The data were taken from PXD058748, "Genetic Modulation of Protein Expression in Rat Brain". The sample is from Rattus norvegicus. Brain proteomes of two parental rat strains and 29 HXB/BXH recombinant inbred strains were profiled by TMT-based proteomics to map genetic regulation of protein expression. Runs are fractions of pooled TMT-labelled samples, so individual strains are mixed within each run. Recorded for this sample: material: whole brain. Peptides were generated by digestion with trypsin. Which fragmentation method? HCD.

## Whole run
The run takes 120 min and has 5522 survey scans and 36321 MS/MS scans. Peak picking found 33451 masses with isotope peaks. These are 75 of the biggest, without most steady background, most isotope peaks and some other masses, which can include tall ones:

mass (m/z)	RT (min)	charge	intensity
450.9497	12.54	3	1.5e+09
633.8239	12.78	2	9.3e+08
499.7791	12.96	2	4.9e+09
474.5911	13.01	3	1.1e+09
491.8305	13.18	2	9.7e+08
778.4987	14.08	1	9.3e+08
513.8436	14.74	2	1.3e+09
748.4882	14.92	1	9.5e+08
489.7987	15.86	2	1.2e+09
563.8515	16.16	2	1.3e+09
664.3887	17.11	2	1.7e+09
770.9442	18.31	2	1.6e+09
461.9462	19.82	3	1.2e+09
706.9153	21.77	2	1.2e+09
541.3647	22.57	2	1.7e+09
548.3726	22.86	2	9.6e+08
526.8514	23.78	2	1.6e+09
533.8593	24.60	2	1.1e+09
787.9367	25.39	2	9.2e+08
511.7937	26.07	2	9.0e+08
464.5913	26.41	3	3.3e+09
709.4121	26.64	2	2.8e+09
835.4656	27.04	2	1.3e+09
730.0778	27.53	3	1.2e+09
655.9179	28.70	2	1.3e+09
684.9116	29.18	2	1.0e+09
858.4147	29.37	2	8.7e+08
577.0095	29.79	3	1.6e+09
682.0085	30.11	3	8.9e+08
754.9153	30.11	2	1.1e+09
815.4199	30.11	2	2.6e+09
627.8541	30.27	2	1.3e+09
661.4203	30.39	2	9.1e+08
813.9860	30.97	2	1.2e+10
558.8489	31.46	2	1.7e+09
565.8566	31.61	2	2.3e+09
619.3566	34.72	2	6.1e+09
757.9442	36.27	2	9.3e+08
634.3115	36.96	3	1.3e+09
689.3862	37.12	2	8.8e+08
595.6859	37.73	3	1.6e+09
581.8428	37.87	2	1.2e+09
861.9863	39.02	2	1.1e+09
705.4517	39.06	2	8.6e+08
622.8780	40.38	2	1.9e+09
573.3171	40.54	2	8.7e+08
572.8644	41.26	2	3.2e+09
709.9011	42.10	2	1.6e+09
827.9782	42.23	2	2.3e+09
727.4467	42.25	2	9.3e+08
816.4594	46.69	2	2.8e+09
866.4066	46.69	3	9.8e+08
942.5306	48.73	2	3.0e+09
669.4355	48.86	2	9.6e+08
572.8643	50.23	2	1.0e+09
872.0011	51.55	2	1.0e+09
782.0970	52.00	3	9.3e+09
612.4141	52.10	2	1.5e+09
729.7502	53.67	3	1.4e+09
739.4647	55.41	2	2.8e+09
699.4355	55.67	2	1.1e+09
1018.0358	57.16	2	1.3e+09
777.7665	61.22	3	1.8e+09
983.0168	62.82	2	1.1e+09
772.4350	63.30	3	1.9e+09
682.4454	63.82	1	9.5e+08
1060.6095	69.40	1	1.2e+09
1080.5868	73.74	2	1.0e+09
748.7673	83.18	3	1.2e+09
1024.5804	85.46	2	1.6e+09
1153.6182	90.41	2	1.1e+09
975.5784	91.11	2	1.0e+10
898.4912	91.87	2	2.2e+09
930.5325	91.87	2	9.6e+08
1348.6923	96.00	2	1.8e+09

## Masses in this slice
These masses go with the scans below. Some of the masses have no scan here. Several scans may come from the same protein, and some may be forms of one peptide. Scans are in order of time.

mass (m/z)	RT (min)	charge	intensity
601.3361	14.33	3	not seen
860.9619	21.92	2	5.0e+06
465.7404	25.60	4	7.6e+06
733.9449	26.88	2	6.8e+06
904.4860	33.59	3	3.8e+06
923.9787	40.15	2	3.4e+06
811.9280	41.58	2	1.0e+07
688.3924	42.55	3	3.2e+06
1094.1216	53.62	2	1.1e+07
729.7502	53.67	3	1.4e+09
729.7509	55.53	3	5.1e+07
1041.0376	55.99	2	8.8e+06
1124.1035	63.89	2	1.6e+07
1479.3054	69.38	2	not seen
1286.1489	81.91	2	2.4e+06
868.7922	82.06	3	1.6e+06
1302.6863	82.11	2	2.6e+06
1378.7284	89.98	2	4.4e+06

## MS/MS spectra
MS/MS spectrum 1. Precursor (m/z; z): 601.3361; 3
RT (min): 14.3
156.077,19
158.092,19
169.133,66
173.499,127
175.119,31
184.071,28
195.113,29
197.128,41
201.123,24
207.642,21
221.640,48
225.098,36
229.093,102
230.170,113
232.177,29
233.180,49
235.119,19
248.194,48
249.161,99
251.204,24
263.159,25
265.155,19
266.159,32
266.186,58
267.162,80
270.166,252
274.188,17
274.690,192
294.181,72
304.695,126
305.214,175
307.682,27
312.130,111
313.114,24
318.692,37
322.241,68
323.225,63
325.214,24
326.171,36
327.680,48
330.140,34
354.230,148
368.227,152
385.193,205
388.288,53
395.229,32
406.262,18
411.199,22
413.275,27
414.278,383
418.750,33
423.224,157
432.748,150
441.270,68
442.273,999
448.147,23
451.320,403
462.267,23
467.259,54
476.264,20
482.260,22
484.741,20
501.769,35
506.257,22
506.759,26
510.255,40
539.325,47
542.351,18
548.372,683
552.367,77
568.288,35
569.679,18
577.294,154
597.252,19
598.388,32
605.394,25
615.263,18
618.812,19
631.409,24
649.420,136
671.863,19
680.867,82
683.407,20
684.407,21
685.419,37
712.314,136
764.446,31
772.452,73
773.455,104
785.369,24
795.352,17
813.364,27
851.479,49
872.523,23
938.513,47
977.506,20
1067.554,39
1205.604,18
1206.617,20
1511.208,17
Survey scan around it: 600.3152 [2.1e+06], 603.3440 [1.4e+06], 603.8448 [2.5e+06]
Peptide candidates:
* (+304.21)-HPPVESSDTPK(+304.21) (confident, 99%)
Peak labels: 169.133 = internal-PV-CO, 195.113 = internal-PP, 197.128 = internal-PV, 221.640 = b1 2+, 270.166 = b2 2+, 274.690 = y2 2+, 294.181 = internal-PPV, 305.214 = intact tag, 318.692 = b3 2+, 325.214 = y3 2+, 326.171 = internal-PVE, 368.227 = b4 2+, 414.278 = a1, 423.224 = internal-PPVE, 432.748 = b5 2+, 442.273 = b1, 451.320 = y1, 467.259 = b6-H2O 2+, 476.264 = b6 2+, 510.255 = internal-PPVES, 539.325 = b2, 548.372 = y2, 568.288 = b8-H2O 2+, 577.294 = b8 2+, 615.263 = internal-PVESSD, 618.812 = b9-H2O 2+, 631.409 = y3-H2O, 649.420 = y3, 671.863 = y10-H2O 2+, 680.867 = y10 2+, 764.446 = y4, 851.479 = y5, 938.513 = y6, 1067.554 = y7

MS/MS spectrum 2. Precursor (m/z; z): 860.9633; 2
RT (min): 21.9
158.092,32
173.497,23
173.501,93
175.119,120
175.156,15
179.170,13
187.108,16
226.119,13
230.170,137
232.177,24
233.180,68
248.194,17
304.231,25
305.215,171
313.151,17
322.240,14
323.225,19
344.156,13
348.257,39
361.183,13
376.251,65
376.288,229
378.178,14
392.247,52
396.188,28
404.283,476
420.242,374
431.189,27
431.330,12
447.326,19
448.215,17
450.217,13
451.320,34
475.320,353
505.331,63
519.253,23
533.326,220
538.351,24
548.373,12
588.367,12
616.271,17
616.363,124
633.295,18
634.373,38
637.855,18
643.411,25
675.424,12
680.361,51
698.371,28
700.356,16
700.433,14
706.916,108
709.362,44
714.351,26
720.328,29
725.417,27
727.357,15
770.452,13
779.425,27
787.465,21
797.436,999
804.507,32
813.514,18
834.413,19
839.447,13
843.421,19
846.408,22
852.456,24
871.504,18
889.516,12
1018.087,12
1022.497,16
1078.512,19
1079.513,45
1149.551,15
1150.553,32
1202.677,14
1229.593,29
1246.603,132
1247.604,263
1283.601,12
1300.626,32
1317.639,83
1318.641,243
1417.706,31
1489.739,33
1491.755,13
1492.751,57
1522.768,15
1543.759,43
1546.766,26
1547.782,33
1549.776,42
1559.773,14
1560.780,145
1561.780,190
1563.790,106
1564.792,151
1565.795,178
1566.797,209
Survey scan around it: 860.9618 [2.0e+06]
Peptide candidates:
* (+304.21)-VAPAGSTISNASGER (confident, 99%)
Peak labels: 158.092 = y1-NH3, 175.119 = y1, 226.119 = internal-PAG, 305.215 = intact tag, 313.151 = internal-PAGS, 344.156 = y3-NH3, 361.183 = y3, 376.288 = a1, 404.283 = b1, 431.189 = y4-NH3, 447.326 = a2, 448.215 = y4, 475.320 = b2, 519.253 = y5, 616.271 = y6-NH3, 633.295 = y6, 643.411 = b4, 700.433 = b5, 720.328 = y7, 787.465 = b6, 852.456 = precursor-NH3 2+, 1078.512 = y11, 1149.551 = y12, 1202.677 = b10, 1246.603 = y13, 1300.626 = y14-NH3, 1317.639 = y14

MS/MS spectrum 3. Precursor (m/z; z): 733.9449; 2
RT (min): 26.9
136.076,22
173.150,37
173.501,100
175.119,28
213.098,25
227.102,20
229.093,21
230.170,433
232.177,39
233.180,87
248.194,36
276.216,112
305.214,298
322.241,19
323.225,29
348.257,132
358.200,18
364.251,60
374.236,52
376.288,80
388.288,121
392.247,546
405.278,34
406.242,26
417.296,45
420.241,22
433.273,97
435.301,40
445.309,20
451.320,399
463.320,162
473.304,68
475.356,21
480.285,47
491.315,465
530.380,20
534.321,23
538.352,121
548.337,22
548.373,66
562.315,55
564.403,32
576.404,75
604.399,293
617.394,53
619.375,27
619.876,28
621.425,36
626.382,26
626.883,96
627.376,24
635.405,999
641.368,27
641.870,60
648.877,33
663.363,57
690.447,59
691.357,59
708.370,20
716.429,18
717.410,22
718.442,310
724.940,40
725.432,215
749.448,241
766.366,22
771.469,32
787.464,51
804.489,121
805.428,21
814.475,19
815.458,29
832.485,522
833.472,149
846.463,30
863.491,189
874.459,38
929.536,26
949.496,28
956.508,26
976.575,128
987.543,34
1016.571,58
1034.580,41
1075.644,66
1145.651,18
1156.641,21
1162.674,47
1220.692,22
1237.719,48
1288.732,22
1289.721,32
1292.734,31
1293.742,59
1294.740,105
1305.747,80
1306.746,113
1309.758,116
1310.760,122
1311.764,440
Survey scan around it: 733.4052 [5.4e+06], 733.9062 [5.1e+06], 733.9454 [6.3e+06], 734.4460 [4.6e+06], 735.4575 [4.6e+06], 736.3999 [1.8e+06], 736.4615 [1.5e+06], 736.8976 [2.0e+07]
Peptide candidates:
* (+304.21)-SVLNNPSK(+304.21) (confident, 99%)
Peak labels: 229.093 = internal-NN, 305.214 = intact tag, 364.251 = a1, 392.247 = b1, 451.320 = y1, 463.320 = a2, 473.304 = b2-H2O, 491.315 = b2, 538.352 = y2, 576.404 = a3, 604.399 = b3, 617.394 = y3-H2O, 635.405 = y3, 690.447 = a4, 718.442 = b4, 724.940 = precursor-H2O 2+, 725.432 = precursor-NH3 2+, 749.448 = y4, 804.489 = a5, 814.475 = b5-H2O, 815.458 = b5-NH3, 832.485 = b5, 846.463 = y5-NH3, 863.491 = y5, 929.536 = b6, 976.575 = y6, 1016.571 = b7, 1075.644 = y7

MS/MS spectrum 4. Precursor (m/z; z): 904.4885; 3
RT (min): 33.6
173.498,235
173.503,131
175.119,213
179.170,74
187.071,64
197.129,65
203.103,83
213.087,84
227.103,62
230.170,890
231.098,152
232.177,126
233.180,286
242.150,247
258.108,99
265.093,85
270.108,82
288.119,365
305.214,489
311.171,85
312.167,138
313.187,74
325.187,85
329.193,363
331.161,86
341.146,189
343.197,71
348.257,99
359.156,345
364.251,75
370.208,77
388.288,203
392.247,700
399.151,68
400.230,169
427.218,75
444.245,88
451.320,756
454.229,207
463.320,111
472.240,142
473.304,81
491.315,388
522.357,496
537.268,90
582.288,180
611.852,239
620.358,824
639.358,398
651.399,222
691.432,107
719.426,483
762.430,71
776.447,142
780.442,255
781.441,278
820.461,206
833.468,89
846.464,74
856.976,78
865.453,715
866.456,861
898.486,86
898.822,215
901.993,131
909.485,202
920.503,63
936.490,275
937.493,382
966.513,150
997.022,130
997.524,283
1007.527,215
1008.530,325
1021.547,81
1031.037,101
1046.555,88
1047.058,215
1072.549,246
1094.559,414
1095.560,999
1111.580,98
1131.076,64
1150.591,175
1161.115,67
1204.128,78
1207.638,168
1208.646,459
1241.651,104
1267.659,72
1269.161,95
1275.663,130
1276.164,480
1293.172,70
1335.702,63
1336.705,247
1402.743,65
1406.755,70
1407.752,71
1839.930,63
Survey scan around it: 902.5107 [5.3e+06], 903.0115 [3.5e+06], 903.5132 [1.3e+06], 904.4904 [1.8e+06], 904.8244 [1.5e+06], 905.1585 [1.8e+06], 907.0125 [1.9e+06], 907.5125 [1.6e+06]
Peptide candidates:
* (+304.21)-SVEVGGSTEGK(+304.21)YEEEAK(+304.21) (confident, 99%)
Peak labels: 270.108 = internal-TEG-H2O, 288.119 = internal-TEG, 305.214 = intact tag, 364.251 = a1, 392.247 = b1, 451.320 = y1, 463.320 = a2, 473.304 = b2-H2O, 491.315 = b2, 522.357 = y2, 620.358 = b3, 651.399 = y3, 691.432 = a4, 719.426 = b4, 762.430 = y4-H2O, 776.447 = b5, 780.442 = y4, 781.441 = y8 2+, 820.461 = b11 2+, 833.468 = b6, 898.486 = precursor-H2O 3+, 898.822 = precursor-NH3 3+, 901.993 = b12 2+, 909.485 = y5, 920.503 = b7, 966.513 = b13 2+, 997.022 = y13 2+, 997.524 = y13 2+ M+1, 1021.547 = b8, 1031.037 = b14 2+, 1046.555 = y14 2+, 1047.058 = y14 2+ M+1, 1072.549 = y6, 1095.560 = b15 2+, 1131.076 = b16 2+, 1150.591 = b9

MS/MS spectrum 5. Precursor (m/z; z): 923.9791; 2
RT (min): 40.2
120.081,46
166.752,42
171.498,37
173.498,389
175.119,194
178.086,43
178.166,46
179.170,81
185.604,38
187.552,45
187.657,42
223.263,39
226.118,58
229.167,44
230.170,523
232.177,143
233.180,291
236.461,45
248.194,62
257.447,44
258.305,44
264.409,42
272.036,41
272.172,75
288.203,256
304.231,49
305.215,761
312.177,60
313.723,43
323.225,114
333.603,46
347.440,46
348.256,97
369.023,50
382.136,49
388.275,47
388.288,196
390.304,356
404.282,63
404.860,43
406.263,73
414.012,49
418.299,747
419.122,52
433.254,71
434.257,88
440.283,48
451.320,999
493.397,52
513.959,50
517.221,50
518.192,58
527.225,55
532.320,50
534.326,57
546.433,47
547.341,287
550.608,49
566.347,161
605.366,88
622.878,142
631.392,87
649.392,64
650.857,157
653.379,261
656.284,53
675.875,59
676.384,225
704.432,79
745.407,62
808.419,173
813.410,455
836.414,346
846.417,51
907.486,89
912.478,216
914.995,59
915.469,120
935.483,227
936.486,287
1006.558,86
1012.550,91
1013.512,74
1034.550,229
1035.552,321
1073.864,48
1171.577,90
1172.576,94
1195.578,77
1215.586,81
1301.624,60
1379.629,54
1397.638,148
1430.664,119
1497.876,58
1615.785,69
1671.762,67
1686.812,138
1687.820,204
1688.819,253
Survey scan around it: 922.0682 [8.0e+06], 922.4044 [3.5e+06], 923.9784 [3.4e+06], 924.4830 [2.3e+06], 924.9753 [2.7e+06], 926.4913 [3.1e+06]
Peptide candidates:
* (+304.21)-IEEC(+57.02)VVC(+57.02)SDK(+304.21) (confident, 99%)
Peak labels: 305.215 = intact tag, 390.304 = a1, 418.299 = b1, 419.122 = internal-EEC(+57.02), 451.320 = y1, 518.192 = internal-EEC(+57.02)V, 547.341 = b2, 566.347 = y2, 653.379 = y3, 676.384 = b3, 808.419 = a4, 813.410 = y4, 836.414 = b4, 907.486 = a5, 912.478 = y5, 915.469 = precursor-NH3 2+, 935.483 = b5, 1006.558 = a6, 1034.550 = b6, 1171.577 = y7, 1172.576 = y7 M+1

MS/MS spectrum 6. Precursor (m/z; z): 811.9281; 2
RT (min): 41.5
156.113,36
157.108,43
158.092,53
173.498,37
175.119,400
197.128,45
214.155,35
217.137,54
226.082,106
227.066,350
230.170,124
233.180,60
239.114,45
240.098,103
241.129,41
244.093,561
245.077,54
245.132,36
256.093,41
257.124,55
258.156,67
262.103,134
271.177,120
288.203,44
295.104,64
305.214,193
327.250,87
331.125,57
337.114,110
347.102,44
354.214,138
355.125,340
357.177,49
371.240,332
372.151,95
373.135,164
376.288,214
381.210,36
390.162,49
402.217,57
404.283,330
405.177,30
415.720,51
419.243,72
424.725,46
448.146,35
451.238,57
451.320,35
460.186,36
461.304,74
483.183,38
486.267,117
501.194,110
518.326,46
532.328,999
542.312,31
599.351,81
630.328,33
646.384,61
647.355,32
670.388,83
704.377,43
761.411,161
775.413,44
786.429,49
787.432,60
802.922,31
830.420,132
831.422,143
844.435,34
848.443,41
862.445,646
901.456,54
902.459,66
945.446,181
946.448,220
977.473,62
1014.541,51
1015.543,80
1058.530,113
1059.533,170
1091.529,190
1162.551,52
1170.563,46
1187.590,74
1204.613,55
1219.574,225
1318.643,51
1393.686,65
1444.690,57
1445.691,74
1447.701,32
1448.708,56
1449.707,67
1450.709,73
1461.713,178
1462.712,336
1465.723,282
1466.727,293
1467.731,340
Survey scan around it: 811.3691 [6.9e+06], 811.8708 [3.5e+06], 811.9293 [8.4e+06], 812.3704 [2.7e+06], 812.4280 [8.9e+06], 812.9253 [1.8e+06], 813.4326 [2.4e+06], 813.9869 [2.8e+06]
Peptide candidates:
* (+304.21)-VGGQDSAGDLMIR (confident, 99%)
Peak labels: 157.108 = y1-H2O, 158.092 = y1-NH3, 175.119 = y1, 244.093 = internal-AGD, 271.177 = y2-NH3, 288.203 = y2, 305.214 = intact tag, 331.125 = internal-QDS, 357.177 = internal-AGDL, 376.288 = a1, 402.217 = y3-NH3, 404.283 = b1, 419.243 = y3, 461.304 = b2, 518.326 = b3, 532.328 = y4, 630.328 = y5-NH3, 646.384 = b4, 647.355 = y5, 704.377 = y6, 761.411 = b5, 775.413 = y7, 802.922 = precursor-H2O 2+, 831.422 = b6-NH3, 844.435 = y8-H2O, 848.443 = b6, 862.445 = y8, 902.459 = b7-NH3, 977.473 = y9, 1091.529 = b9, 1162.551 = y11, 1187.590 = b10-NH3, 1204.613 = b10, 1219.574 = y12

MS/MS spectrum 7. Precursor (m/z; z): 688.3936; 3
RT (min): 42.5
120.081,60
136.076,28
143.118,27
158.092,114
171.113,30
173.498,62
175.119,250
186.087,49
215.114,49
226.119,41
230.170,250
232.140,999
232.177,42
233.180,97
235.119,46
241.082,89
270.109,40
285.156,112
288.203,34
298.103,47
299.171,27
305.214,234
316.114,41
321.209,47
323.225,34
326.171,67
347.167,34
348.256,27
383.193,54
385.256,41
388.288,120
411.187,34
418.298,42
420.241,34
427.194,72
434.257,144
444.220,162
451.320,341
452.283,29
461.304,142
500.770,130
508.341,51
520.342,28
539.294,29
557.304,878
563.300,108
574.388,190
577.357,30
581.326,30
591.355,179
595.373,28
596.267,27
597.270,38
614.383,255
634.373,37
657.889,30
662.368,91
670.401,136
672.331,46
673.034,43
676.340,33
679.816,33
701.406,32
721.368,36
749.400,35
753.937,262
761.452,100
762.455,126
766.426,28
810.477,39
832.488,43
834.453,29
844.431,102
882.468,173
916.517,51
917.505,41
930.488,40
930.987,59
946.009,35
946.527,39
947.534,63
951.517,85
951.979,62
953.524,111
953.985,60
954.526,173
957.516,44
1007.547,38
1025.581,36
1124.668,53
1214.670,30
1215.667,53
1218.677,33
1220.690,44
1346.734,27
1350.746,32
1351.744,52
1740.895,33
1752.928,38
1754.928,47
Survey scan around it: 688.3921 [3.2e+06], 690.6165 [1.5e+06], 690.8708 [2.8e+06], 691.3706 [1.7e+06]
Peptide candidates:
* (+304.21)-EEVSK(+304.21)PLDIPDGR (confident, 99%)
Peak labels: 158.092 = y1-NH3, 175.119 = y1, 215.114 = y2-NH3, 232.140 = y2, 270.109 = internal-PDG, 305.214 = intact tag, 326.171 = internal-PLD, 347.167 = y3, 383.193 = internal-IPDG, 427.194 = y4-NH3, 434.257 = b1, 444.220 = y4, 520.342 = internal-SK(+304.21), 539.294 = y5-H2O, 557.304 = y5, 563.300 = b2, 591.355 = b5 2+, 634.373 = a3, 657.889 = y9 2+, 662.368 = b3, 672.331 = y6, 701.406 = y10 2+, 749.400 = b4, 753.937 = b8 2+, 810.477 = b9 2+, 882.468 = y8, 916.517 = b11 2+

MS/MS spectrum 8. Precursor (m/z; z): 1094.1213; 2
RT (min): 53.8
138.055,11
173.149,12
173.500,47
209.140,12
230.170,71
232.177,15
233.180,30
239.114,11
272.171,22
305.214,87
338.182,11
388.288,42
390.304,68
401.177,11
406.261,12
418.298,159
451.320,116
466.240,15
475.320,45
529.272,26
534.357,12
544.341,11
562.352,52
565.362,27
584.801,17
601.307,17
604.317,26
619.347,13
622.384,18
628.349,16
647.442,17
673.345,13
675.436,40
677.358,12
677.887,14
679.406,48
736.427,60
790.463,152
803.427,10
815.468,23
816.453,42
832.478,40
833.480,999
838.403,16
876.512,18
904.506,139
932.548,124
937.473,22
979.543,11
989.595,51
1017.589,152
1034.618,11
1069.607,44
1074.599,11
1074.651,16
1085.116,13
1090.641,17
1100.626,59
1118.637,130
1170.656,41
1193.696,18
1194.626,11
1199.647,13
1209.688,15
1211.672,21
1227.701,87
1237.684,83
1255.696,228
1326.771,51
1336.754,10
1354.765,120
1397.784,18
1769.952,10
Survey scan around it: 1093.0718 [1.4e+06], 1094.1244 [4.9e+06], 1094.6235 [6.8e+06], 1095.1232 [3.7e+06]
Peptide candidates:
* (+304.21)-IGSLDNITHVPGGGNK(+304.21) (confident, 99%)
Peak labels: 239.114 = internal-TH, 305.214 = intact tag, 338.182 = internal-THV, 390.304 = a1, 418.298 = b1, 451.320 = y1, 466.240 = internal-NITH, 475.320 = b2, 534.357 = a3, 544.341 = b3-H2O, 562.352 = b3, 565.362 = y2, 619.347 = b9-H2O 2+, 622.384 = y3, 628.349 = b9 2+, 647.442 = a4, 675.436 = b4, 677.887 = b10 2+, 679.406 = y4, 736.427 = y5, 790.463 = b5, 803.427 = b14-NH3 2+, 816.453 = y6-NH3, 833.480 = y6, 876.512 = a6, 904.506 = b6, 932.548 = y7, 989.595 = a7, 1017.589 = b7, 1069.607 = y8, 1085.116 = precursor-H2O 2+, 1090.641 = a8, 1100.626 = b8-H2O, 1118.637 = b8, 1170.656 = y9, 1227.701 = a9, 1237.684 = b9-H2O, 1255.696 = b9, 1326.771 = a10, 1336.754 = b10-H2O, 1354.765 = b10, 1397.784 = y11, 1769.952 = y15

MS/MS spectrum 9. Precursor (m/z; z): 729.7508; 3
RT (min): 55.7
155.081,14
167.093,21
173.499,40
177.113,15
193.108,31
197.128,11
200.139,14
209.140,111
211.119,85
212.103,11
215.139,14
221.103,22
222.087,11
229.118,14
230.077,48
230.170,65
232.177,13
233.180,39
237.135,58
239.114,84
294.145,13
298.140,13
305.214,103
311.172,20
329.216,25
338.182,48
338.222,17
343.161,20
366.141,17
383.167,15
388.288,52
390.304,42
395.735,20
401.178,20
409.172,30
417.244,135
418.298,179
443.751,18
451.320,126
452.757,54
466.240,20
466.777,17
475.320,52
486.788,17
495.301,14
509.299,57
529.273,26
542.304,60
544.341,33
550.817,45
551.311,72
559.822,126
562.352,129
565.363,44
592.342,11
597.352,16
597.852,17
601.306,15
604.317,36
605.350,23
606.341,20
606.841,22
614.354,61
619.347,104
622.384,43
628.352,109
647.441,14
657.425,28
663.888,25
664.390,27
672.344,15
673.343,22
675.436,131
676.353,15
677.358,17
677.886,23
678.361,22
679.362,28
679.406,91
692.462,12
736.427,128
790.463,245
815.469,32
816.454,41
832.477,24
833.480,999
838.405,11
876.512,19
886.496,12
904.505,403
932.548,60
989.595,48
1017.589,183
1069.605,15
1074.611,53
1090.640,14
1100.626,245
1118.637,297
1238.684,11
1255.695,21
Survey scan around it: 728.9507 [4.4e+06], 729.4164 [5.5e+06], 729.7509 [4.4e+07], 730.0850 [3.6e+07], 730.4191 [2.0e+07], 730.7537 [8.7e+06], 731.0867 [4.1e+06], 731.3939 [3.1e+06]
Same neutral mass as scan 8, at another charge, but 2 min later. The peaks in common include that scan's y1, y2, y3, y4, y5, y6, y7 and y8.
Peptide candidates:
* (+304.21)-IGSLDNITHVPGGGNK(+304.21) (confident, 99%)
Peak labels: 155.081 = internal-PG, 197.128 = internal-VP, 209.140 = internal-HV-CO, 211.119 = internal-TH-CO, 212.103 = internal-PGG, 215.139 = internal-IT, 221.103 = internal-TH-H2O, 229.118 = internal-LD, 230.077 = internal-DN, 237.135 = internal-HV, 239.114 = internal-TH, 305.214 = intact tag, 311.172 = internal-VPGG, 338.182 = internal-THV, 343.161 = internal-LDN, 383.167 = internal-PGGGN, 390.304 = a1, 417.244 = y6 2+, 418.298 = b1, 451.320 = y1, 466.240 = internal-NITH, 466.777 = y7 2+, 475.320 = b2, 544.341 = b3-H2O, 562.352 = b3, 565.363 = y2, 619.347 = b9-H2O 2+, 622.384 = y3, 628.352 = b9 2+, 647.441 = a4, 657.425 = b4-H2O, 675.436 = b4, 677.886 = b10 2+, 679.406 = y4, 736.427 = y5, 790.463 = b5, 816.454 = y6-NH3, 833.480 = y6, 876.512 = a6, 886.496 = b6-H2O, 904.505 = b6, 932.548 = y7, 989.595 = a7, 1017.589 = b7, 1069.605 = y8, 1090.640 = a8, 1100.626 = b8-H2O, 1118.637 = b8, 1255.695 = b9

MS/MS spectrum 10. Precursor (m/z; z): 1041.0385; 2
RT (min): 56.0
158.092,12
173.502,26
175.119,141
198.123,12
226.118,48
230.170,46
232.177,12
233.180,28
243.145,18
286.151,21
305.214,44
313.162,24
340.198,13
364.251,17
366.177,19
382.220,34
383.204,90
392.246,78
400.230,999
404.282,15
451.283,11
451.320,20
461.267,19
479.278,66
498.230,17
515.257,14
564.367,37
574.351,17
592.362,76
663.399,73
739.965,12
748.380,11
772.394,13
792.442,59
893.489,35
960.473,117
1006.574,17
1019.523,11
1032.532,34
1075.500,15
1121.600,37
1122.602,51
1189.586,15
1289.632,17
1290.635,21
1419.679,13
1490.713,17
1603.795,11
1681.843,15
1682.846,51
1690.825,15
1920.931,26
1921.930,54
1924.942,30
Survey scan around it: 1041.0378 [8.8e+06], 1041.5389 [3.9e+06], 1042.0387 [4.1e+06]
Peptide candidates:
* (+304.21)-SSLAETLDSTGSLDPQR (confident, 99%)
Peak labels: 158.092 = y1-NH3, 175.119 = y1, 198.123 = internal-PQ-CO, 226.118 = internal-PQ, 286.151 = y2-NH3, 305.214 = intact tag, 364.251 = a1, 382.220 = y3-H2O, 383.204 = y3-NH3, 392.246 = b1, 400.230 = y3, 451.283 = a2, 461.267 = b2-H2O, 479.278 = b2, 498.230 = y4-NH3, 515.257 = y4, 564.367 = a3, 574.351 = b3-H2O, 592.362 = b3, 663.399 = b4, 772.394 = y7, 792.442 = b5, 893.489 = b6, 960.473 = y9, 1006.574 = b7, 1032.532 = precursor-NH3 2+, 1075.500 = y10, 1121.600 = b8, 1122.602 = b8 M+1, 1289.632 = y12, 1290.635 = y12 M+1, 1681.843 = b14

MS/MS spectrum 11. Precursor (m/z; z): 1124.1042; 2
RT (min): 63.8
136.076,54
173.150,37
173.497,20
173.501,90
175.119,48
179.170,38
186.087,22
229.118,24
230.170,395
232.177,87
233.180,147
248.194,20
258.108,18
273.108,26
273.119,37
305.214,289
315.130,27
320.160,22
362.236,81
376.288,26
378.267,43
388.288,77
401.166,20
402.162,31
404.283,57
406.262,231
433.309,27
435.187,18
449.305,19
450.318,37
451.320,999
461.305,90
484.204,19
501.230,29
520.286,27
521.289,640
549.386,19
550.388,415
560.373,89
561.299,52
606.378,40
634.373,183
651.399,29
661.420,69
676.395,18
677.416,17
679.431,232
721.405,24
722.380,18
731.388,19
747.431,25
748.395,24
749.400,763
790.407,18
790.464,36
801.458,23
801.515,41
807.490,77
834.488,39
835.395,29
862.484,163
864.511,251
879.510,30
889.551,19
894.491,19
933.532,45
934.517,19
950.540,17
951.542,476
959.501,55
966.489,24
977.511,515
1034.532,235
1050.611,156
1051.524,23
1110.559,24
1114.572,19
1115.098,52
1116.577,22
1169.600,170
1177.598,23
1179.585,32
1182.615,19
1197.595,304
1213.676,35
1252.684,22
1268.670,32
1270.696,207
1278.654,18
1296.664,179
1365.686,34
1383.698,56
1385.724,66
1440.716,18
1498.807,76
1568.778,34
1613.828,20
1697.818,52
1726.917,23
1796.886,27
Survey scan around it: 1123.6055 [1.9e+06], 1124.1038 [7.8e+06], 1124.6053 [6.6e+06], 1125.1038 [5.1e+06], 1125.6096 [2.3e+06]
Peptide candidates:
* (+304.21)-TDLDLDGYVSGQEVK(+304.21) (confident, 99%)
Peak labels: 136.076 = imm(Y), 186.087 = internal-GQ, 229.118 = internal-DL, 258.108 = internal-QE, 273.119 = internal-SGQ, 305.214 = intact tag, 315.130 = internal-GQE, 320.160 = internal-GYV, 378.267 = a1, 401.166 = internal-DLDG, 402.162 = internal-SGQE, 406.262 = b1, 433.309 = y1-H2O, 435.187 = internal-DGYV, 451.320 = y1, 521.289 = b2, 550.388 = y2, 606.378 = a3, 634.373 = b3, 661.420 = y3-H2O, 679.431 = y3, 721.405 = a4, 731.388 = b4-H2O, 749.400 = b4, 790.464 = y4-NH3, 807.490 = y4, 834.488 = a5, 862.484 = b5, 864.511 = y5, 933.532 = y6-H2O, 934.517 = y6-NH3, 951.542 = y6, 959.501 = b6-H2O, 977.511 = b6, 1034.532 = b7, 1050.611 = y7, 1115.098 = precursor-H2O 2+, 1169.600 = a8, 1179.585 = b8-H2O, 1197.595 = b8, 1213.676 = y8, 1252.684 = y9-H2O, 1268.670 = a9, 1270.696 = y9, 1278.654 = b9-H2O, 1296.664 = b9, 1365.686 = b10-H2O, 1383.698 = b10, 1385.724 = y10, 1440.716 = b11, 1498.807 = y11, 1568.778 = b12, 1613.828 = y12, 1697.818 = b13, 1726.917 = y13, 1796.886 = b14

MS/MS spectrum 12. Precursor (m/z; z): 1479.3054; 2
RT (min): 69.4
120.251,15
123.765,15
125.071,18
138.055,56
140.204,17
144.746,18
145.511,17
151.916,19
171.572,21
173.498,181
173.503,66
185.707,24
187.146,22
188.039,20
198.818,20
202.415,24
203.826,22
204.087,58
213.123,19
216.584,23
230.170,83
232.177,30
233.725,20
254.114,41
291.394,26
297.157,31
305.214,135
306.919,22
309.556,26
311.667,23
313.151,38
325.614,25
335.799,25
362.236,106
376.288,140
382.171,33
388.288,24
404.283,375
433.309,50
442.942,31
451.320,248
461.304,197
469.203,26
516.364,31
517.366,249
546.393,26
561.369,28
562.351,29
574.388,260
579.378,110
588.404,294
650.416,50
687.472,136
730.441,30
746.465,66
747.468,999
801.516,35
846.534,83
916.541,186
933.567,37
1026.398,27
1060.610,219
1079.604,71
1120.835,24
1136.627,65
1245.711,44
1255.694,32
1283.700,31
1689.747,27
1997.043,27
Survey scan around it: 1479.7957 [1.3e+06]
Peptide candidates:
* (+304.21)-VIAVNDYGFGTPSSPSQSVPAQK(+304.21) (fairly confident, 90%)
Peak labels: 297.157 = internal-PAQ, 305.214 = intact tag, 313.151 = internal-PSQ, 376.288 = a1, 404.283 = b1, 433.309 = y1-H2O, 451.320 = y1, 517.366 = b2, 561.369 = y2-H2O, 562.351 = y2-NH3, 579.378 = y2, 588.404 = b3, 650.416 = y3, 687.472 = b4, 730.441 = y4-NH3, 747.468 = y4, 801.516 = b5, 846.534 = y5, 916.541 = b6, 933.567 = y6, 1079.604 = b7, 1136.627 = b8, 1245.711 = y9, 1255.694 = a9, 1283.700 = b9

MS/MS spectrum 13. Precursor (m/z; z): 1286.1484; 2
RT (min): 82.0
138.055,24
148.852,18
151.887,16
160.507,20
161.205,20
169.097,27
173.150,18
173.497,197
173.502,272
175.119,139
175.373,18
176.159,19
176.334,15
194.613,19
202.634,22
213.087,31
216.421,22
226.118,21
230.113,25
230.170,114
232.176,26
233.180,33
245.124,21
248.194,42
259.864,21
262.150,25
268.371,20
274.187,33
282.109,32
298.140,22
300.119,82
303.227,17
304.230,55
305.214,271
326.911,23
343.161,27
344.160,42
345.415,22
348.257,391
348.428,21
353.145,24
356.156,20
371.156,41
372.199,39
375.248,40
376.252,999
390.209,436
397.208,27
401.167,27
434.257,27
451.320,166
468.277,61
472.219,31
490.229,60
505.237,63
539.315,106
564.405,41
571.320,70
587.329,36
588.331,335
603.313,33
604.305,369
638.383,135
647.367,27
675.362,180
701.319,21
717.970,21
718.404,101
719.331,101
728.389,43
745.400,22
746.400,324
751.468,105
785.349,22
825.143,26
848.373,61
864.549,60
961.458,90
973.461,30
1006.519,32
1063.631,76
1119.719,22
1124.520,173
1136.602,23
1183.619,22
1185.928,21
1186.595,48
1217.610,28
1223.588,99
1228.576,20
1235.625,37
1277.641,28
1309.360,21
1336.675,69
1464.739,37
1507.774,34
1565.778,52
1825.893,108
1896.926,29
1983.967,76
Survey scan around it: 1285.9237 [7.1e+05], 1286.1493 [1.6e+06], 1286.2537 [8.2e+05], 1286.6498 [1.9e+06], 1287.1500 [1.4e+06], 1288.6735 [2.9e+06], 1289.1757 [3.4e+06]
Peptide candidates:
* (+304.21)-APDSAPYTQLVYLEDVDQSR (confident, 99%)
Peak labels: 169.097 = internal-AP, 175.119 = y1, 213.087 = internal-PD, 230.113 = internal-TQ, 245.124 = y2-NH3, 262.150 = y2, 282.109 = internal-PDS-H2O, 300.119 = internal-PDS, 305.214 = intact tag, 343.161 = internal-VDQ, 348.257 = a1, 371.156 = internal-PDSA, 372.199 = y3-H2O, 376.252 = b1, 390.209 = y3, 490.229 = internal-PYTQ, 505.237 = y4, 588.331 = b3, 603.313 = internal-PYTQL, 604.305 = y5, 647.367 = a4, 675.362 = b4, 701.319 = y6-H2O, 718.404 = a5, 719.331 = y6, 728.389 = b5-H2O, 746.400 = b5, 848.373 = y7, 961.458 = y8, 1006.519 = b7, 1124.520 = y9, 1217.610 = b9-H2O, 1223.588 = y10, 1235.625 = b9, 1277.641 = precursor-NH3 2+, 1336.675 = y11, 1464.739 = y12, 1565.778 = y13, 1825.893 = y15, 1896.926 = y16, 1983.967 = y17

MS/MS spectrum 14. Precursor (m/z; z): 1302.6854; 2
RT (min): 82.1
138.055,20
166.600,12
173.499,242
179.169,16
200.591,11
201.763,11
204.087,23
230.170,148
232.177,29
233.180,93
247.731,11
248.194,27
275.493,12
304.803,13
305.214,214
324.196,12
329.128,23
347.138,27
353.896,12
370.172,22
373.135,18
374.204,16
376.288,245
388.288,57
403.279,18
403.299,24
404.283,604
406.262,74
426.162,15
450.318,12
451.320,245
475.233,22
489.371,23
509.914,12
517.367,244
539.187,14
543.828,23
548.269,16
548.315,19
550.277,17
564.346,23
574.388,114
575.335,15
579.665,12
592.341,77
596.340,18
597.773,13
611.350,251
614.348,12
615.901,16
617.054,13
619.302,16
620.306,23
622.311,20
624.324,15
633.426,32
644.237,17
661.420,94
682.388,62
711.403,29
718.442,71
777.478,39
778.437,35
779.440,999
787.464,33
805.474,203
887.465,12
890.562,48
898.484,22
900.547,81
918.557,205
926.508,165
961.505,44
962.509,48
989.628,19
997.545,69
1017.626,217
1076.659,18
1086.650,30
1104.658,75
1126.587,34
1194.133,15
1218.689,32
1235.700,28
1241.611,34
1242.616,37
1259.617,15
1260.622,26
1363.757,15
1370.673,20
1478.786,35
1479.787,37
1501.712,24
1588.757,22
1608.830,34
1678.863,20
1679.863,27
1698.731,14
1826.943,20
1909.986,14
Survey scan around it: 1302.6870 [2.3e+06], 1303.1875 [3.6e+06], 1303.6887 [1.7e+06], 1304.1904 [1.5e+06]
Peptide candidates:
* (+304.21)-VLGSGSLVSMQDEAFPAC(+57.02)K(+304.21) (confident, 99%)
Peak labels: 305.214 = intact tag, 329.128 = internal-PAC(+57.02), 347.138 = internal-SMQ, 373.135 = internal-QDE, 376.288 = a1, 404.283 = b1, 451.320 = y1, 489.371 = a2, 517.367 = b2, 574.388 = b3, 611.350 = y2, 633.426 = a4, 661.420 = b4, 682.388 = y3, 718.442 = b5, 777.478 = a6, 779.440 = y4, 787.464 = b6-H2O, 805.474 = b6, 890.562 = a7, 900.547 = b7-H2O, 918.557 = b7, 926.508 = y5, 989.628 = a8, 997.545 = y6, 1017.626 = b8, 1076.659 = a9, 1086.650 = b9-H2O, 1104.658 = b9, 1126.587 = y7, 1235.700 = b10, 1241.611 = y8, 1242.616 = y8 M+1, 1363.757 = b11, 1478.786 = b12, 1479.787 = b12 M+1, 1678.863 = b14, 1679.863 = b14 M+1

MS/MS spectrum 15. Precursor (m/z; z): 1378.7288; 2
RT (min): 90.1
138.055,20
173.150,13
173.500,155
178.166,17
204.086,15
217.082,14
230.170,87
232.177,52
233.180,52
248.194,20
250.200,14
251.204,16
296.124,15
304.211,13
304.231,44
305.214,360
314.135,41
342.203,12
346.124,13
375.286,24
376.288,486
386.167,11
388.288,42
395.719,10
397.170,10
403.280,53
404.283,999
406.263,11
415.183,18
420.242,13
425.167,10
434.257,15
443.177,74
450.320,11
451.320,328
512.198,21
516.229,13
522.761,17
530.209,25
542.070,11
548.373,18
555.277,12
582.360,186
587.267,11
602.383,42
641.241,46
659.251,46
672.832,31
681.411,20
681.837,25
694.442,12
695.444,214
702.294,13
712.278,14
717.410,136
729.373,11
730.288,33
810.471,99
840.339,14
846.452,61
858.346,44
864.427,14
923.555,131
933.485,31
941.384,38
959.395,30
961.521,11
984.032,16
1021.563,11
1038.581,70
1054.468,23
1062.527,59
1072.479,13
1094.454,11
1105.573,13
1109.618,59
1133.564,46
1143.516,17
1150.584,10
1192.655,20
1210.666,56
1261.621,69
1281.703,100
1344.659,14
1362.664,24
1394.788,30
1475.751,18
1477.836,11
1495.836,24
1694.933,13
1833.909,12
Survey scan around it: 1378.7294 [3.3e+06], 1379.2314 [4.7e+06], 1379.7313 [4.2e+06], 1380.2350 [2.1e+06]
Peptide candidates:
* (+304.21)-VPTDESEAQTLATADLDLMK(+304.21) (confident, 99%)
Peak labels: 217.082 = internal-TD, 296.124 = internal-PTD-H2O, 305.214 = intact tag, 314.135 = internal-PTD, 342.203 = internal-LDL, 346.124 = internal-TDE, 376.288 = a1, 404.283 = b1, 415.183 = internal-ADLD, 443.177 = internal-PTDE, 451.320 = y1, 530.209 = internal-PTDES, 582.360 = y2, 602.383 = b3, 659.251 = internal-PTDESE, 695.444 = y3, 717.410 = b4, 810.471 = y4, 846.452 = b5, 923.555 = y5, 933.485 = b6, 1021.563 = y6-NH3, 1038.581 = y6, 1062.527 = b7, 1105.573 = a8, 1109.618 = y7, 1133.564 = b8, 1192.655 = y8-H2O, 1210.666 = y8, 1261.621 = b9, 1281.703 = y9, 1344.659 = b10-H2O, 1362.664 = b10, 1394.788 = y10, 1475.751 = b11, 1477.836 = y11-H2O, 1495.836 = y11, 1694.933 = y13, 1833.909 = b15

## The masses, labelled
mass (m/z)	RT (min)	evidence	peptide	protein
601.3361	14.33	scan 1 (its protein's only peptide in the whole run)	(+304.21)-HPPVESSDTPK(+304.21)	Dnmt3a (rests on one peptide)
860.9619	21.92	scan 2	(+304.21)-VAPAGSTISNASGER	Mib1
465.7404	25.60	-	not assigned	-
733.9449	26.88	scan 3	(+304.21)-SVLNNPSK(+304.21)	Cacnb2 (or a close relative)
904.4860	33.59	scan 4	(+304.21)-SVEVGGSTEGK(+304.21)YEEEAK(+304.21)	Slc23a2
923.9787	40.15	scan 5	(+304.21)-IEEC(+57.02)VVC(+57.02)SDK(+304.21)	Mib1
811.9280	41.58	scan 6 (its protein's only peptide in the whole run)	(+304.21)-VGGQDSAGDLMIR	Cntn4 (rests on one peptide)
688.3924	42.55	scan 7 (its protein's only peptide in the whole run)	(+304.21)-EEVSK(+304.21)PLDIPDGR	Glcci1 (rests on one peptide)
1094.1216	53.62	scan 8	(+304.21)-IGSLDNITHVPGGGNK(+304.21)	Mapt
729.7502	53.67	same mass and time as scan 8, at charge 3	(+304.21)-IGSLDNITHVPGGGNK(+304.21)	Mapt
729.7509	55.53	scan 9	(+304.21)-IGSLDNITHVPGGGNK(+304.21)	Mapt
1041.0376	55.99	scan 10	(+304.21)-SSLAETLDSTGSLDPQR	Slc23a2
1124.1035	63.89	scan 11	(+304.21)-TDLDLDGYVSGQEVK(+304.21)	Eps15l1
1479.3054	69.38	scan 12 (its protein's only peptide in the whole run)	(+304.21)-VIAVNDYGFGTPSSPSQSVPAQK(+304.21)	Sdk2 (rests on one peptide)
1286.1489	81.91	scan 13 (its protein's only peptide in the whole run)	(+304.21)-APDSAPYTQLVYLEDVDQSR	Fam171a1 (rests on one peptide)
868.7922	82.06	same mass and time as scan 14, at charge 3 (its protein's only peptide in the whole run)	(+304.21)-VLGSGSLVSMQDEAFPAC(+57.02)K(+304.21)	Map1s (rests on one peptide)
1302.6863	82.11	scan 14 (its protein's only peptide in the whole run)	(+304.21)-VLGSGSLVSMQDEAFPAC(+57.02)K(+304.21)	Map1s (rests on one peptide)
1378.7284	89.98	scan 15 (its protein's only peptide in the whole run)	(+304.21)-VPTDESEAQTLATADLDLMK(+304.21)	Slc4a2 (rests on one peptide)

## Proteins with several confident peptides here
- Scans 2 and 5: 2 peptides of E3 ubiquitin-protein ligase MIB1 (Mib1, D3ZUV2). These scans cover residues 400-414 and 863-872 of its 1006 residues.
- Scans 4 and 10: 2 peptides of Solute carrier family 23 member 2 (Slc23a2, Q9WTW8). These scans cover residues 11-27 and 69-85 of its 647 residues.